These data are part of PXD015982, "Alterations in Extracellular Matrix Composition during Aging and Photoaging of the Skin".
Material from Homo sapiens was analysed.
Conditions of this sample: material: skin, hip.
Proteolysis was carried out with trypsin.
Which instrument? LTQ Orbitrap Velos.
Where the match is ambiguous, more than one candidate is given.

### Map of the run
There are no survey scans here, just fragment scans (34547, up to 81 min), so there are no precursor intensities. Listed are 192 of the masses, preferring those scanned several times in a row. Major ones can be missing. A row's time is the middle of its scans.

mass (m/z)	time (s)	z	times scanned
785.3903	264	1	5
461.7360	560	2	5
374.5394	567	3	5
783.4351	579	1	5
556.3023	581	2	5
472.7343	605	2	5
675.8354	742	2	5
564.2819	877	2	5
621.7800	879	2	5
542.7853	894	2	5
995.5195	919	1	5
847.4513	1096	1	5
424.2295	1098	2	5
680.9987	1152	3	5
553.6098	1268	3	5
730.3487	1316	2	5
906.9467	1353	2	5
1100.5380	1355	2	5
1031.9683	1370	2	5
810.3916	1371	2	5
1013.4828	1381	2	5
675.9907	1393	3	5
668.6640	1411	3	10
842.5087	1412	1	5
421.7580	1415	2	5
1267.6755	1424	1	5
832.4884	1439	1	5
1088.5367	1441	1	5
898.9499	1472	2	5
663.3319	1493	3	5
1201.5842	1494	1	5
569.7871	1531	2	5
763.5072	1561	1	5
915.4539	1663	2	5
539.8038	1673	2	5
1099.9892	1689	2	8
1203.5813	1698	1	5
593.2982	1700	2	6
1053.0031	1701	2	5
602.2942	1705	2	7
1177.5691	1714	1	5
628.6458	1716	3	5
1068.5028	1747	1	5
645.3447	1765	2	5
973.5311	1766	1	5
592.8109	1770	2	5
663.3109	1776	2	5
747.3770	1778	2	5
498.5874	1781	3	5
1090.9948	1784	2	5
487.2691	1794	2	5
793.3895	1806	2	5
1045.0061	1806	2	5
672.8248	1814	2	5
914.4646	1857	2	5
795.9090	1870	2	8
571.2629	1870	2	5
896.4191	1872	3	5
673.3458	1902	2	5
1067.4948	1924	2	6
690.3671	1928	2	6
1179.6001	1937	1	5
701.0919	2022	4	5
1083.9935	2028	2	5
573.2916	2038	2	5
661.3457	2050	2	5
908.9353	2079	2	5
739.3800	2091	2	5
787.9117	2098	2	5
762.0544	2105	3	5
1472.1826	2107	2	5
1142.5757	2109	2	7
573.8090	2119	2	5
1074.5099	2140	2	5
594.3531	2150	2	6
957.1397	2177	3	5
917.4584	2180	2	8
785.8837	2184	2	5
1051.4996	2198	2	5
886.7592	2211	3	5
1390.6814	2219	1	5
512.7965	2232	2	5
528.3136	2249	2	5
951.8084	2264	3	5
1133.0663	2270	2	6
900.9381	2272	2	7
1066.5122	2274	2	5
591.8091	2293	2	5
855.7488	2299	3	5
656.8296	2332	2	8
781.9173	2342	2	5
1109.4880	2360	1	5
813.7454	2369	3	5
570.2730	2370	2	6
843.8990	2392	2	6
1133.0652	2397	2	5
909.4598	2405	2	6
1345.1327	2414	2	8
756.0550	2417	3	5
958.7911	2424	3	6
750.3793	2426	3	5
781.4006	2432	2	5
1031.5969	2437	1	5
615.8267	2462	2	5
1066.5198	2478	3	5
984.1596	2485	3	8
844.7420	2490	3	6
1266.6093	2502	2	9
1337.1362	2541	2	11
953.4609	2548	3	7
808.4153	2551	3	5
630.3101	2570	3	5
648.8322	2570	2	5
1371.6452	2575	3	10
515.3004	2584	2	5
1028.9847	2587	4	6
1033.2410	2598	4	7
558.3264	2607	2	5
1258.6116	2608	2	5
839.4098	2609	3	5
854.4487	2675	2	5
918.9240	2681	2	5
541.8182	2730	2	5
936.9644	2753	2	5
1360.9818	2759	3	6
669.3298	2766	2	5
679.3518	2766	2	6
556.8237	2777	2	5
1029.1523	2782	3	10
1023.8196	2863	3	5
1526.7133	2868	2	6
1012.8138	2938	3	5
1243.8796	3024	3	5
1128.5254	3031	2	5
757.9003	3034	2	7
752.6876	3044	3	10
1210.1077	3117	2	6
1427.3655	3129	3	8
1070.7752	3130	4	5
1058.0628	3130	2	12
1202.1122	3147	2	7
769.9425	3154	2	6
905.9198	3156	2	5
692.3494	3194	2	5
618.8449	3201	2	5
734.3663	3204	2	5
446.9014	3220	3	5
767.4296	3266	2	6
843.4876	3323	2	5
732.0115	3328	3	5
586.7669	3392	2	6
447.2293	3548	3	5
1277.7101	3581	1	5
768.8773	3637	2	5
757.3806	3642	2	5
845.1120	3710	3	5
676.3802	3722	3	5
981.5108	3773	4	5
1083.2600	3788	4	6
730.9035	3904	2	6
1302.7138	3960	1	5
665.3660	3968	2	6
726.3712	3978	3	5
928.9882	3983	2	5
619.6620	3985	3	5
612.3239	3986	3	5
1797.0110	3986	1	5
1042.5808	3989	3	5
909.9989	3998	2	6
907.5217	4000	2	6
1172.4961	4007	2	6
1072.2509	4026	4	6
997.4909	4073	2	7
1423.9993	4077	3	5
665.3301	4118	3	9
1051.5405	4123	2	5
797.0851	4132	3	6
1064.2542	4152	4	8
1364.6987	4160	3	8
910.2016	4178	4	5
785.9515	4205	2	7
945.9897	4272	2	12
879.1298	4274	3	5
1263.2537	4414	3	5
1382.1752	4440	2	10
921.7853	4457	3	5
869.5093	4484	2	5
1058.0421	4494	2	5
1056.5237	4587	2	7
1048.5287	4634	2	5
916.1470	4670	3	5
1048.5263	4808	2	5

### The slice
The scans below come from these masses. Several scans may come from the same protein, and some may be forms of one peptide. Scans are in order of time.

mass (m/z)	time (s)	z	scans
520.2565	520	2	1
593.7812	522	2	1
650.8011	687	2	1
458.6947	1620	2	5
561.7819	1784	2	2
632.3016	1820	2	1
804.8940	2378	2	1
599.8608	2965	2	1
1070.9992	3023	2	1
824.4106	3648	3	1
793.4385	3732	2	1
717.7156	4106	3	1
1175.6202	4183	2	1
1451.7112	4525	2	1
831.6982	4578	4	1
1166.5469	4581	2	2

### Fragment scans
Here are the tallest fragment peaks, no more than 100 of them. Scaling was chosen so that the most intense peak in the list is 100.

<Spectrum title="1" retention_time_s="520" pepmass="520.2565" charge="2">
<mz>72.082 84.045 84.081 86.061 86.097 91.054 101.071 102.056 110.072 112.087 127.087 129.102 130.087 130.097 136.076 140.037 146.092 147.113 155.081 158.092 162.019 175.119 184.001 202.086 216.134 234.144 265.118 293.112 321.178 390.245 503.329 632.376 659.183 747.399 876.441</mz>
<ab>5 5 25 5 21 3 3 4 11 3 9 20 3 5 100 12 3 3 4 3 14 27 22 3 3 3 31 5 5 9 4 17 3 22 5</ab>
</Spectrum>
Fragment annotation: y1 +R (175.119), y3 +SK (390.245), y4 +I (503.329), y5 +E (632.376), y6 +D (747.399), y7 +E (876.441), b2 +YE (293.112), y1-NH3 (158.092), a2 (265.118), internal SK (216.134), imm E-H2O (84.045), imm K-NH3 (84.081), imm L/I (86.097), imm E (102.056), imm R-NH3 (112.087), imm Y (136.076)
Candidate peptides:
#1 YEDEISKR [99%]
Protein: Keratin, type II cytoskeletal 80 (KRT80, Q6KB66) (or a close relative)

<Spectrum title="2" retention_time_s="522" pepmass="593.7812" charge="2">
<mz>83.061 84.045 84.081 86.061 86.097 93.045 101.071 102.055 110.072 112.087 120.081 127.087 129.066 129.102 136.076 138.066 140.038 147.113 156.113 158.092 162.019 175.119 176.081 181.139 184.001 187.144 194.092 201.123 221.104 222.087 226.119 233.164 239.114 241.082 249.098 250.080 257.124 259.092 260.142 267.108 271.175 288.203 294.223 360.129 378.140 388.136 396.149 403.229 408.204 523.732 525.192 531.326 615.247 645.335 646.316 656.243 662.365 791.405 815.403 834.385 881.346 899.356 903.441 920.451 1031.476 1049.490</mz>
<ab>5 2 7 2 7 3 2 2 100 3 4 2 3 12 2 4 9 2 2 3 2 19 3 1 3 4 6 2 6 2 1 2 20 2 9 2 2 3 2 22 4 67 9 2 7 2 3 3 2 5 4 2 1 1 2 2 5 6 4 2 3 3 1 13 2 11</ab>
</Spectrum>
Fragment annotation: y1 +R (175.119), y2 +L (288.203), y3 +D (403.229), y4 +K (531.326), y5 +M (662.365), y6 +E (791.405), y7 +E (920.451), y8 +E (1049.490), b2 +HE (267.108), b3 +E (396.149), b4 +E (525.192), b7 +MKD (899.356), y1-NH3 (158.092), y2-NH3 (271.175), y5-NH3 (645.335), y8-H2O (1031.476), b2-H2O (249.098), b3-H2O (378.140), b7-H2O (881.346), a2 (239.114), internal EE-H2O (241.082), internal EE (259.092), internal MK (260.142), internal EEE (388.136), imm E-H2O (84.045), imm K-NH3 (84.081), imm L/I (86.097), imm E (102.055), imm H (110.072), imm R-NH3 (112.087)
Candidate peptides:
#1 HEEEMKDLR [99%]
Protein: Keratin, type I cytoskeletal 10 (KRT10, P13645) (or a close relative)

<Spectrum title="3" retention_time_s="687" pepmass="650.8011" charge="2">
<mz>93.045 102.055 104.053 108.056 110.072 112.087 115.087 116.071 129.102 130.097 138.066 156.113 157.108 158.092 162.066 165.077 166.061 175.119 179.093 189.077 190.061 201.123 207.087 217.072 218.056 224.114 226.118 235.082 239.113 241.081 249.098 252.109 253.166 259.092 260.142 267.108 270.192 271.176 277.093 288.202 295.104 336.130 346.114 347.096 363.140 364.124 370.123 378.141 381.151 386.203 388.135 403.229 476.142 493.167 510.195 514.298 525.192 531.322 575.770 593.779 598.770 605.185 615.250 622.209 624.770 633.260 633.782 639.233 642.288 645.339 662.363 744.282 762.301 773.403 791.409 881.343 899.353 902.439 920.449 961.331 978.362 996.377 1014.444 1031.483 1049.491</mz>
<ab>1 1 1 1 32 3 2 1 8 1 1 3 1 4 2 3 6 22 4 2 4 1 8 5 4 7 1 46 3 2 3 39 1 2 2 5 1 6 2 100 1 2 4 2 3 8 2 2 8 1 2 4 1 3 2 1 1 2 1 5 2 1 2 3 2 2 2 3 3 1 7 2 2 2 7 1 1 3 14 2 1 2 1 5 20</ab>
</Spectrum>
Compared with scan 2, this peptide measures about 114.04 Da heavier. Recurring here: that scan's y1, y2, y3, y4, y5, y6, y7 and y8. Shifted by that mass: scan 2's b2 to 381.151 (b3 here), b3 to 510.195 (b4 here), b4 to 639.233 (b5 here).
Fragment annotation: y1 +R (175.119), y2 +L (288.202), y3 +D (403.229), y4 +K (531.322), y5 +M (662.363), y6 +E (791.409), y7 +E (920.449), y8 +E (1049.491), y9++ +H (593.779), b2 +NH (252.109), b3 +E (381.151), b4 +E (510.195), b5 +E (639.233), y1-H2O (157.108), y1-NH3 (158.092), y2-H2O (270.192), y2-NH3 (271.176), y3-NH3 (386.203), y4-NH3 (514.298), y5-NH3 (645.339), y6-H2O (773.403), y7-H2O (902.439), y8-H2O (1031.483), b2-NH3 (235.082), b3-H2O (363.140), b3-NH3 (364.124), b4-NH3 (493.167), b5-NH3 (622.209), b7-NH3 (881.343), b8-NH3 (996.377), a2 (224.114), precursor-NH3++ (642.288), internal HE-CO (239.113), internal EE-H2O (241.081), internal HE-H2O (249.098), internal EE (259.092), internal MK (260.142), internal HE (267.108), internal EEE-H2O (370.123), internal EEE (388.135), internal HEEE (525.192), imm E (102.055), imm M (104.053), imm H (110.072), imm R-NH3 (112.087)
Candidate peptides:
#1 NHEEEMKDLR [99%]
Protein: Keratin, type I cytoskeletal 10 (KRT10, P13645) (or a close relative)

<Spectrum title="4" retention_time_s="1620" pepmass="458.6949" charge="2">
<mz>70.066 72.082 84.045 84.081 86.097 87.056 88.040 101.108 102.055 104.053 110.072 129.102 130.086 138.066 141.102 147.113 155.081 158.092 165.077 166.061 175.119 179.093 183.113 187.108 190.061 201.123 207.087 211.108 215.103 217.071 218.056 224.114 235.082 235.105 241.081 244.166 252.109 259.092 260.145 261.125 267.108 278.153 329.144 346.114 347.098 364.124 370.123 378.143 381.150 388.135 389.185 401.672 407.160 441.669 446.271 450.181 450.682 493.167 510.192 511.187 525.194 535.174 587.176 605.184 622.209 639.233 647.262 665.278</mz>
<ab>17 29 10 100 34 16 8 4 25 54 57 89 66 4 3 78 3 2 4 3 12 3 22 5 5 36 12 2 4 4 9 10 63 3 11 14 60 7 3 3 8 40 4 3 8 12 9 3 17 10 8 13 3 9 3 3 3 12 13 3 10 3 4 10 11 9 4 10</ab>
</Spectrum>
Compared with scan 3, this peptide measures about 384.21 Da lighter. Shared peaks include scan 3's b2, b3, b4 and b5. Moved by the same mass, divided by the ion's charge: that scan's y4 to 147.113 (y1 here), y5 to 278.153 (y2 here), y8 to 665.278 (y5 here), y9++ to 401.672 (y6++ here).
Fragment annotation: y1 +K (147.113), y2 +M (278.153), y5 +EEE (665.278), y6++ +H (401.672), b2 +NH (252.109), b3 +E (381.150), b4 +E (510.192), b5 +E (639.233), y1-H2O (129.102), y1-NH3 (130.086), y2-NH3 (261.125), y3-H2O (389.185), y5-H2O (647.262), b2-NH3 (235.082), b3-NH3 (364.124), b4-NH3 (493.167), b5-NH3 (622.209), a1 (87.056), a2 (224.114), precursor-NH3++ (450.181), internal EE-H2O (241.081), internal EE (259.092), internal HE (267.108), internal EEE-H2O (370.123), internal EEE (388.135), internal HEEE (525.194), imm E-H2O (84.045), imm K-NH3 (84.081), imm K (101.108), imm E (102.055), imm M (104.053), imm H (110.072)
Candidate peptides:
#1 NHEEEMK [99%]
Protein: Keratin, type I cytoskeletal 10 (KRT10, P13645) (or a close relative)

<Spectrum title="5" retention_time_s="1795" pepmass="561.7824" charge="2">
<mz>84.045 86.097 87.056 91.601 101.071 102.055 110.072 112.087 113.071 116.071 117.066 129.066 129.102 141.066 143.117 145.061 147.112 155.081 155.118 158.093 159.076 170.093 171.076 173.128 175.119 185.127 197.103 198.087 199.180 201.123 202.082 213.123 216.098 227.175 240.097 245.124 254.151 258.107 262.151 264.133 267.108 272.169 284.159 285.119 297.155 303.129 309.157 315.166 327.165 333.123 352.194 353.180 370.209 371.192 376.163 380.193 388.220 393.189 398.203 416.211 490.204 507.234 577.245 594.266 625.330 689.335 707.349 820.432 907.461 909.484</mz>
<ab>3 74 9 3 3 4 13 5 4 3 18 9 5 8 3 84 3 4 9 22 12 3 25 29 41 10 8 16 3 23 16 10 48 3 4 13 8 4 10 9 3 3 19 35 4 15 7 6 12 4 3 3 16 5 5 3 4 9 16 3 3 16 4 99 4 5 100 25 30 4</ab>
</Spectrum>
Fragment annotation: y1 +R (175.119), y2 +S (262.151), y3 +M (393.189), y4 +N (507.234), y5 +S (594.266), y6 +L (707.349), y7 +L (820.432), y8 +S (907.461), b2 +SG (145.061), b3 +A (216.098), b4 +S (303.129), b5 +L (416.211), y1-NH3 (158.093), y2-NH3 (245.124), y3-NH3 (376.163), y4-NH3 (490.204), y5-NH3 (577.245), y6-H2O (689.335), b3-H2O (198.087), b4-H2O (285.119), b5-H2O (398.203), a2 (117.066), a5 (388.220), internal GA-CO (101.071), internal GA (129.066), internal AS-H2O (141.066), internal AS (159.076), internal SL-CO (173.128), internal LL-CO (199.180), internal SL (201.123), internal SN (202.082), internal LL (227.175), internal LSN-H2O (297.155), internal LSN (315.166), internal SNM (333.123), imm L/I (86.097), imm N (87.056), imm R-NH3 (112.087)
Candidate peptides:
#1 SGASLLSNMSR [99%]
Protein: Plakophilin-1 (PKP1, Q13835)

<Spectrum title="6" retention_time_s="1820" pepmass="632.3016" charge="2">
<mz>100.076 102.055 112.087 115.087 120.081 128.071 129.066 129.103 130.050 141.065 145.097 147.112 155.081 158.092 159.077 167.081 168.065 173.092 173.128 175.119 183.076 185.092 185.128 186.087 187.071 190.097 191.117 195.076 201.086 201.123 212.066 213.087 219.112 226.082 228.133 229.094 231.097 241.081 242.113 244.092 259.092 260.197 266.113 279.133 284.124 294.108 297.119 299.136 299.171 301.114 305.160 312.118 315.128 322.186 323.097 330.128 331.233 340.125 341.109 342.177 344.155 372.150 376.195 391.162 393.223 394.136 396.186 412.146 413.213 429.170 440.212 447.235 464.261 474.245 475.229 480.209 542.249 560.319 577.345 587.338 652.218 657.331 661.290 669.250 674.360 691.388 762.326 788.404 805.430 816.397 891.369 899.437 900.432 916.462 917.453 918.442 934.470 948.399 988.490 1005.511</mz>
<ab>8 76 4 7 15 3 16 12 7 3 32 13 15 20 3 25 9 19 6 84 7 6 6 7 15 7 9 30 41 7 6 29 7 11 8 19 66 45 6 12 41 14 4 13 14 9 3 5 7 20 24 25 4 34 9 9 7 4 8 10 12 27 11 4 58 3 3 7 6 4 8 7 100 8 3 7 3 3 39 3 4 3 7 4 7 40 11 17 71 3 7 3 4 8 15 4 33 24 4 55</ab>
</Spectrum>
Fragment annotation: y1 +R (175.119), y2 +F (322.186), y3 +A (393.223), y4 +A (464.261), y5 +L (577.345), y6 +N (691.388), y7 +N (805.430), y8 +E (934.470), y9 +A (1005.511), b2 +EE (259.092), b3 +A (330.128), y1-NH3 (158.092), y2-NH3 (305.160), y3-NH3 (376.195), y4-NH3 (447.235), y5-NH3 (560.319), y6-NH3 (674.360), y7-NH3 (788.404), y8-H2O (916.462), y8-NH3 (917.453), y9-NH3 (988.490), b2-H2O (241.081), b3-H2O (312.118), b6-H2O (669.250), a1 (102.055), a2 (231.097), internal EA-CO (173.092), internal EA-H2O (183.076), internal LA (185.128), internal AF-CO (191.117), internal EA (201.086), internal AF (219.112), internal EN-H2O (226.082), internal NL (228.133), internal NN (229.094), internal EN (244.092), internal AEN-H2O (297.119), internal NLA (299.171), internal AEN (315.128), internal NNL (342.177), internal NNLA (413.213), internal AENN (429.170), imm R-NH3 (112.087), imm F (120.081)
Candidate peptides:
#1 EEAENNLAAFR [99%]
Protein: Desmin (DES, P17661)

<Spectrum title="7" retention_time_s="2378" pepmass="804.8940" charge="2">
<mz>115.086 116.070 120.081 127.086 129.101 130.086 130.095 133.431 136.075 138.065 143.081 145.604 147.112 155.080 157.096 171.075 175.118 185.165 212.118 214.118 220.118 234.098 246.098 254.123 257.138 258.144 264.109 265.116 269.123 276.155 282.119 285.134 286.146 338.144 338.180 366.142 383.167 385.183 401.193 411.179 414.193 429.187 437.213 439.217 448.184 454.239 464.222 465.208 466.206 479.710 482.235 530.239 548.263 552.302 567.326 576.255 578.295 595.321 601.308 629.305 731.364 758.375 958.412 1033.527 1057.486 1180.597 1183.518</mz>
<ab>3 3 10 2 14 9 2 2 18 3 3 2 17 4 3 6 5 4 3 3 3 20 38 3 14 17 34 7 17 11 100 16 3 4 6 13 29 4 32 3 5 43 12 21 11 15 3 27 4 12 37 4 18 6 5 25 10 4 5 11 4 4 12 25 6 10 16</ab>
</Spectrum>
Fragment annotation: y1 +K (147.112), y2 +E (276.155), y3 +Y (439.217), y4 +I (552.302), y9 (1033.527), y10 +F (1180.597), b3 +GSH (282.119), b4 +F (429.187), b5 +F (576.255), b9 (958.412), b9++ (479.710), b10 +V (1057.486), y1-H2O (129.101), y1-NH3 (130.086), y2-H2O (258.144), b3-H2O (264.109), b4-H2O (411.179), a3 (254.123), a4 (401.193), a5 (548.263), internal PG-CO (127.086), internal PG (155.080), internal NV (214.118), internal HF-CO (257.138), internal PGN (269.123), internal HF (285.134), internal PGNN (383.167), internal GNNV (385.183), internal PGNNV (482.235), internal PGNNVI (595.321), imm F (120.081), imm Y (136.075)
Candidate peptides:
#1 GSHFFPGNNVIYEK [99%]
Protein: Protein POF1B (POF1B, Q8WVV4)

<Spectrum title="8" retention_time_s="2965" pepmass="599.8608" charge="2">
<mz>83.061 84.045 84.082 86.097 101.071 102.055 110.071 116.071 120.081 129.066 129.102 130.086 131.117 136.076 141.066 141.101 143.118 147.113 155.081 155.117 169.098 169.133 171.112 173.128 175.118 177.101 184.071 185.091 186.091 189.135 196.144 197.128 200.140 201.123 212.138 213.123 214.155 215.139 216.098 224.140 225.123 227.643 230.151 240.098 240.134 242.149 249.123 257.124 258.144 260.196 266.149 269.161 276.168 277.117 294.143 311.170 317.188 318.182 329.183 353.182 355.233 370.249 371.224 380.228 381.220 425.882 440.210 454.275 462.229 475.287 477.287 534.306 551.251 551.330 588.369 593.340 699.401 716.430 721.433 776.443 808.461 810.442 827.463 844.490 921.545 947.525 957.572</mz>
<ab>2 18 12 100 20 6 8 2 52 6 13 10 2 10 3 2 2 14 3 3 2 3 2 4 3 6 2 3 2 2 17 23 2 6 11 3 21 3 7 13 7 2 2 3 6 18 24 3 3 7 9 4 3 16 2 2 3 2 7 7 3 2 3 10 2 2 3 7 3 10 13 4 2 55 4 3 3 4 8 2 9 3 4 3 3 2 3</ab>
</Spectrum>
Fragment annotation: y1 +K (147.113), y2 +I (260.196), y4 +SQ (475.287), y5 +L (588.369), y6 +Q (716.430), y7 +Q (844.490), y8 +L (957.572), b2 +QL (242.149), b3 +L (355.233), y1-H2O (129.102), y1-NH3 (130.086), y3-NH3 (371.224), y6-NH3 (699.401), y7-NH3 (827.463), b2-H2O (224.140), b2-NH3 (225.123), b5-H2O (593.340), a1 (101.071), a2 (214.155), internal QLS-H2O (311.170), internal QLS (329.183), imm Q-NH3 (84.045), imm K-NH3 (84.082), imm L/I (86.097)
Candidate peptides:
#1 QLLQQLSQIK [99%]
Protein: Collagen alpha-5(VI) chain (COL6A5, A8TX70)

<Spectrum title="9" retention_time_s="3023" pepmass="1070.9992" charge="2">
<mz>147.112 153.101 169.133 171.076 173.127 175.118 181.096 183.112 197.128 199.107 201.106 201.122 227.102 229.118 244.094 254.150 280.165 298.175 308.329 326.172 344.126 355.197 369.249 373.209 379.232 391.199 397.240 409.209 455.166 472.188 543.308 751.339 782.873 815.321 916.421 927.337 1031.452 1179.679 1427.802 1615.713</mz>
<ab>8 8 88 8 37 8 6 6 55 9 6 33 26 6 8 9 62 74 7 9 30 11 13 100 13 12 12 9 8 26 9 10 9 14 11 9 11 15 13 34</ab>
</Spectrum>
Fragment annotation: no assignments
Candidate peptides: unidentified

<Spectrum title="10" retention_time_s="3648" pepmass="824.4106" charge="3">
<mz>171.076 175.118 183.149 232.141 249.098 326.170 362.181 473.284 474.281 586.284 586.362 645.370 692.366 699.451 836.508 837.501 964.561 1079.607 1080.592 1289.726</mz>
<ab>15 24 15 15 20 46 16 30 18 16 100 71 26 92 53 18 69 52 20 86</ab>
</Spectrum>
Fragment annotation: y1 +R (175.118), y2 +G (232.141), y4 +QL (473.284), y5 +I (586.362), y6 +L (699.451), y7 +H (836.508), y8 +Q (964.561), y9 +D (1079.607), y11 +PL (1289.726), y11++ (645.370), y8-NH3++ (474.281), b3-H2O++ (171.076), internal PLD (326.170)
Candidate peptides:
#1 KDDMEELASYPLDQHLIQLGR [90%]
Protein: Collagen alpha-5(VI) chain (COL6A5, A8TX70)

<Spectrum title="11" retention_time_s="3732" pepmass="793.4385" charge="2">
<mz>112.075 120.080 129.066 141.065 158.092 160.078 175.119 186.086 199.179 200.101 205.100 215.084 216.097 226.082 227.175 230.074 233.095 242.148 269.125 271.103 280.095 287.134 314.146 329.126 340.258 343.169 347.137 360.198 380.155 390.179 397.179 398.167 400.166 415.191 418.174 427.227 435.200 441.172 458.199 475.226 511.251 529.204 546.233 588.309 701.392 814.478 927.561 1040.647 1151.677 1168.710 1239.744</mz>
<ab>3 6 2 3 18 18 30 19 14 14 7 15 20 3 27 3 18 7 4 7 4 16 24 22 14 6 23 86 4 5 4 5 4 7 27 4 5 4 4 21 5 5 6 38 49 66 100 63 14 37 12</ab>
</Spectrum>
Fragment annotation: y1 +R (175.119), y3 +NA (360.198), y4 +D (475.226), y5 +I (588.309), y6 +L (701.392), y7 +L (814.478), y8 +I (927.561), y9 +I (1040.647), y10 +Q (1168.710), y11 +A (1239.744), b2 +MT (233.095), b3 +N (347.137), b4 +A (418.174), b5 +Q (546.233), y1-NH3 (158.092), y3-NH3 (343.169), y4-NH3 (458.199), y10-NH3 (1151.677), b2-H2O (215.084), b3-H2O (329.126), b4-H2O (400.166), b5-NH3 (529.204), a2 (205.100), a4 (390.179), internal NA (186.086), internal II-CO (199.179), internal AQ (200.101), internal TN (216.097), internal II (227.175), internal QI (242.148), internal TNA-H2O (269.125), internal TNA (287.134), internal NAQ (314.146), internal IIL (340.258), internal TNAQ (415.191), internal NAQI (427.227)
Candidate peptides:
#1 MTNAQIILLIDNAR [99%]
Protein: Keratin, type I cytoskeletal 23 (KRT23, Q9C075) (or a close relative)

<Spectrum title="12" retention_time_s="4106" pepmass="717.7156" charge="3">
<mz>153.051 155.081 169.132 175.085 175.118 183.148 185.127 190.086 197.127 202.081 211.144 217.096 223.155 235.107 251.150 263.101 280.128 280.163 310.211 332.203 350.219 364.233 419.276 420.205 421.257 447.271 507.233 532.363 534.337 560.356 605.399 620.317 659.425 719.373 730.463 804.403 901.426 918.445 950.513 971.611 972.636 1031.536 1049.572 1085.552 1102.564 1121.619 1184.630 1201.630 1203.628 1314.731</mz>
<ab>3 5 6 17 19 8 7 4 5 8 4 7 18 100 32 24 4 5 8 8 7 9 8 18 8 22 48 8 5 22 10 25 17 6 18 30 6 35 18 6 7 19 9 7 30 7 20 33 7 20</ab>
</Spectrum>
Fragment annotation: y1 +R (175.118), y4 +GGM (420.205), y5 +S (507.233), y6 +L (620.317), y8 +SP (804.403), y9 +N (918.445), y10 +L (1031.536), y11 +A (1102.564), y12 +V (1201.630), y13 +L (1314.731), b2 +DF (263.101), b8 (950.513), b9 +V (1049.572), y9-NH3 (901.426), y11-NH3 (1085.552), a2 (235.107), internal PV-CO (169.132), internal PL-CO (183.148), internal AL (185.127), internal PV (197.127), internal NS (202.081), internal PL (211.144), internal LH-CO (223.155), internal LH (251.150), internal PVL (310.211), internal VLH (350.219), internal LHL (364.233), internal HLVA (421.257), internal PVLH (447.271), internal PVLHL (560.356), internal PVLHLV (659.425)
Candidate peptides:
#1 DFQPVLHLVALNSPLSGGMR [99%]
Protein: Collagen alpha-1(XVIII) chain (COL18A1, P39060)

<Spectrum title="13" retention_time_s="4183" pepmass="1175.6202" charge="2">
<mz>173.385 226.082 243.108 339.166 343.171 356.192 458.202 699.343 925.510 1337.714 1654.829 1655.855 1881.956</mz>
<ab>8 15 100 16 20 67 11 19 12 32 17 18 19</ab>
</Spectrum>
Fragment annotation: y3 +N[-17.0265]AR (343.171), y4 +D (458.202), y6 +QI (699.343), y8 +LL (925.510), y12 (1337.714), y15 +TTD (1654.829), y17 +NL (1881.956), b2 +NQ (243.108), b3 +I (356.192), b2-NH3 (226.082), b3-NH3 (339.166)
Candidate peptides:
#1 NQILNLTTDNANILLQIDN[-17.0265]AR [40%]
Protein: Keratin, type I cytoskeletal 10 (KRT10, P13645) (or a close relative), if the peptide is right

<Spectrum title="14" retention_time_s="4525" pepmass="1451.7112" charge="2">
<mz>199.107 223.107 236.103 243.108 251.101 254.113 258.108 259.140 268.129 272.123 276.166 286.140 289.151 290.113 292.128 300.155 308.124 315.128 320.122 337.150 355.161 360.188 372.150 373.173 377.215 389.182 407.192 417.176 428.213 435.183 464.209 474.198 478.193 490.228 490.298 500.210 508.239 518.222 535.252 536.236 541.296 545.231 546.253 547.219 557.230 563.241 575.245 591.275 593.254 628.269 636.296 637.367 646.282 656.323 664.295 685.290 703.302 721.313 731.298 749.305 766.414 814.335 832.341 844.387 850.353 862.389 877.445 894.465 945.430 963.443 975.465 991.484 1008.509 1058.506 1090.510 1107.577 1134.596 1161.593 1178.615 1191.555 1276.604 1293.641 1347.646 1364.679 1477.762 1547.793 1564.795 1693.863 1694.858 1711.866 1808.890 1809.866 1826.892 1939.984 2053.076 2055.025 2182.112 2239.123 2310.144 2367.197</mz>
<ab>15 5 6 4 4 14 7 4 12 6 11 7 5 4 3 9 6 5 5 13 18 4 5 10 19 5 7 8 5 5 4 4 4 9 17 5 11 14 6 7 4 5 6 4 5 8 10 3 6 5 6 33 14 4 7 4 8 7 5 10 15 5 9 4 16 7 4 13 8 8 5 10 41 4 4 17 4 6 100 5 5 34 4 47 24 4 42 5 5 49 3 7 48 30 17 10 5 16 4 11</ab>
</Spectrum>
Fragment annotation: y2 +TR (276.166), y3 +T (377.215), y4 +L (490.298), y5 +F (637.367), y6 +E (766.414), y7 +Q (894.465), y8 +N (1008.509), y9 +V (1107.577), y10 +A (1178.615), y11 +D (1293.641), y12 +A (1364.679), y13 +L (1477.762), y14 +S (1564.795), y15 +F (1711.866), y16 +D (1826.892), y17 +L (1939.984), y18 +L (2053.076), y19 +E (2182.112), y20 +G (2239.123), y21 +A (2310.144), y22 +G (2367.197), b2 +TP (199.107), b3 +S (286.140), b4 +S (373.173), b5 +Y (536.236), b6 +G (593.254), b7 +A (664.295), b8 +G (721.313), b9 +E (850.353), b10 +L (963.443), b12 +LD (1191.555), y2-NH3 (259.140), y3-NH3 (360.188), y7-NH3 (877.445), y8-NH3 (991.484), y10-NH3 (1161.593), y11-NH3 (1276.604), y12-NH3 (1347.646), y15-H2O (1693.863), y16-H2O (1808.890), y16-NH3 (1809.866), b3-H2O (268.129), b4-H2O (355.161), b5-H2O (518.222), b6-H2O (575.245), b7-H2O (646.282), b8-H2O (703.302), b9-H2O (832.341), b10-H2O (945.430), b11-H2O (1058.506), a5 (508.239), a7 (636.296), internal SY-CO (223.107), internal NQ (243.108), internal SY (251.101), internal PSS-H2O (254.113), internal QE (258.108), internal PSS (272.123), internal SYG-H2O (290.113), internal YGA (292.128), internal GEL (300.155), internal SYG (308.124), internal GAGE (315.128), internal NQE (372.150), y15-H2O isotope (1694.858)
Candidate peptides:
#1 TPSSYGAGELLDFSLADAVNQEFLTTR [99%]
Protein: Desmin (DES, P17661)

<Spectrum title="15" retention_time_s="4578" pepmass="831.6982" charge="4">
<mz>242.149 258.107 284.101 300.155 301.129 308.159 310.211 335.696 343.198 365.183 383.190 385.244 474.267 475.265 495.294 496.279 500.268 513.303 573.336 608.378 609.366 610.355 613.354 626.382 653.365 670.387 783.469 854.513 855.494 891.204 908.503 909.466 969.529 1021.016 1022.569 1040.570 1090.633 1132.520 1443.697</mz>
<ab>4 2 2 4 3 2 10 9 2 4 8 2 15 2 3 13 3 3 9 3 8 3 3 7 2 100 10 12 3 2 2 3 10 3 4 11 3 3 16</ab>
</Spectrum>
Fragment annotation: y4 (474.267), y5 +V (573.336), y6 +P (670.387), y6++ (335.696), y7 +L (783.469), y8 +A (854.513), y9 +D (969.529), y10 +A (1040.570), b2 +QL (242.149), b3 +T (343.198), b5 +GL (513.303), b6 +L (626.382), y6-NH3 (653.365), b4-NH3 (383.190), b5-H2O (495.294), b5-NH3 (496.279), b6-H2O (608.378), b6-NH3 (609.366), b8-H2O (908.503), b9-NH3 (1022.569), b18-NH3++ (1021.016), internal ADA (258.107), internal IAD (300.155), internal WN (301.129), internal LPV (310.211), internal LTGL (385.244), internal ELKE (500.268)
Candidate peptides:
#1 QLTGLLWNLSSTDELKEELIADALPVLADR [90%]
Protein: Plakophilin-1 (PKP1, Q13835)

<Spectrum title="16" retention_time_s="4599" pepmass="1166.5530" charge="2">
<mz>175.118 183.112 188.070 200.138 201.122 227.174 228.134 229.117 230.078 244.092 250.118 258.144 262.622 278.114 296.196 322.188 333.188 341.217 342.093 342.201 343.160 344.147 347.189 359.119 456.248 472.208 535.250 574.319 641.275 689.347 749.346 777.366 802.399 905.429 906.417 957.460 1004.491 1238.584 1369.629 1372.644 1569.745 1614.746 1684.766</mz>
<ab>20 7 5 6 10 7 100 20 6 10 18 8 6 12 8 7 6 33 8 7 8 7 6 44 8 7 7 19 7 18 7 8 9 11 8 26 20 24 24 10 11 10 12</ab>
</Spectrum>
Fragment annotation: y1 +R (175.118), y3 +AS (333.188), y7 (777.366), y8 +Q (905.429), y9 +V (1004.491), y11 +AY (1238.584), y12 +M (1369.629), y14 +SL (1569.745), y15 +D (1684.766), b2 +NY (278.114), b5 +SGL (535.250), a2 (250.118), internal SGL (258.144), internal LID (342.201)
Candidate peptides:
#1 NYSGLIDSLMAYVQNC[+57.0215]VAASR [99%]
Protein: Plakophilin-1 (PKP1, Q13835)
Apparently also in the isolation window: LNLLDLDYELAEQLDNIAEK/2 at m/z 1166.60, with b2 (228.134), b3 (341.217), y3 (347.189), y5 (574.319), y6 (689.347)

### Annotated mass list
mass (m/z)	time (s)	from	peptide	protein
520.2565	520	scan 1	YEDEISKR	KRT80 (or a close relative)
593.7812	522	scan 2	HEEEMKDLR	KRT10 (or a close relative)
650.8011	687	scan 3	NHEEEMKDLR	KRT10 (or a close relative)
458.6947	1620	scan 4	NHEEEMK	KRT10 (or a close relative)
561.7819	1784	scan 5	SGASLLSNMSR	PKP1
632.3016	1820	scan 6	EEAENNLAAFR	DES
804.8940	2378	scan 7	GSHFFPGNNVIYEK	POF1B
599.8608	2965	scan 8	QLLQQLSQIK	COL6A5
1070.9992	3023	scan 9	unassigned	-
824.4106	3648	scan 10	KDDMEELASYPLDQHLIQLGR	COL6A5
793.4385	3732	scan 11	MTNAQIILLIDNAR	KRT23 (or a close relative)
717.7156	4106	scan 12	DFQPVLHLVALNSPLSGGMR	COL18A1
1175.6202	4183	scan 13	NQILNLTTDNANILLQIDN[-17.0265]AR (only a guess)	KRT10 (or a close relative), if the peptide is right
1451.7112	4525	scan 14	TPSSYGAGELLDFSLADAVNQEFLTTR	DES
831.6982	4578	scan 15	QLTGLLWNLSSTDELKEELIADALPVLADR	PKP1
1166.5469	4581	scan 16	NYSGLIDSLMAYVQNC[+57.0215]VAASR	PKP1

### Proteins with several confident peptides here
- Scans 2, 3 and 4: 3 peptides of Keratin, type I cytoskeletal 10 (KRT10, P13645). These scans cover residues 286-295 of its 584 residues. 1 of the peptides could also come from a close relative. Scan 13 may belong here too.
- Scans 5, 15 and 16: 3 peptides of Plakophilin-1 (PKP1, Q13835). These scans cover residues 349-378, 446-466 and 614-624 of its 747 residues.
- Scans 6 and 14: 2 peptides of Desmin (DES, P17661). These scans cover residues 79-105 and 202-212 of its 470 residues.
- Scans 8 and 10: 2 peptides of Collagen alpha-5(VI) chain (COL6A5, A8TX70). These scans cover residues 1824-1833 and 2121-2141 of its 2615 residues.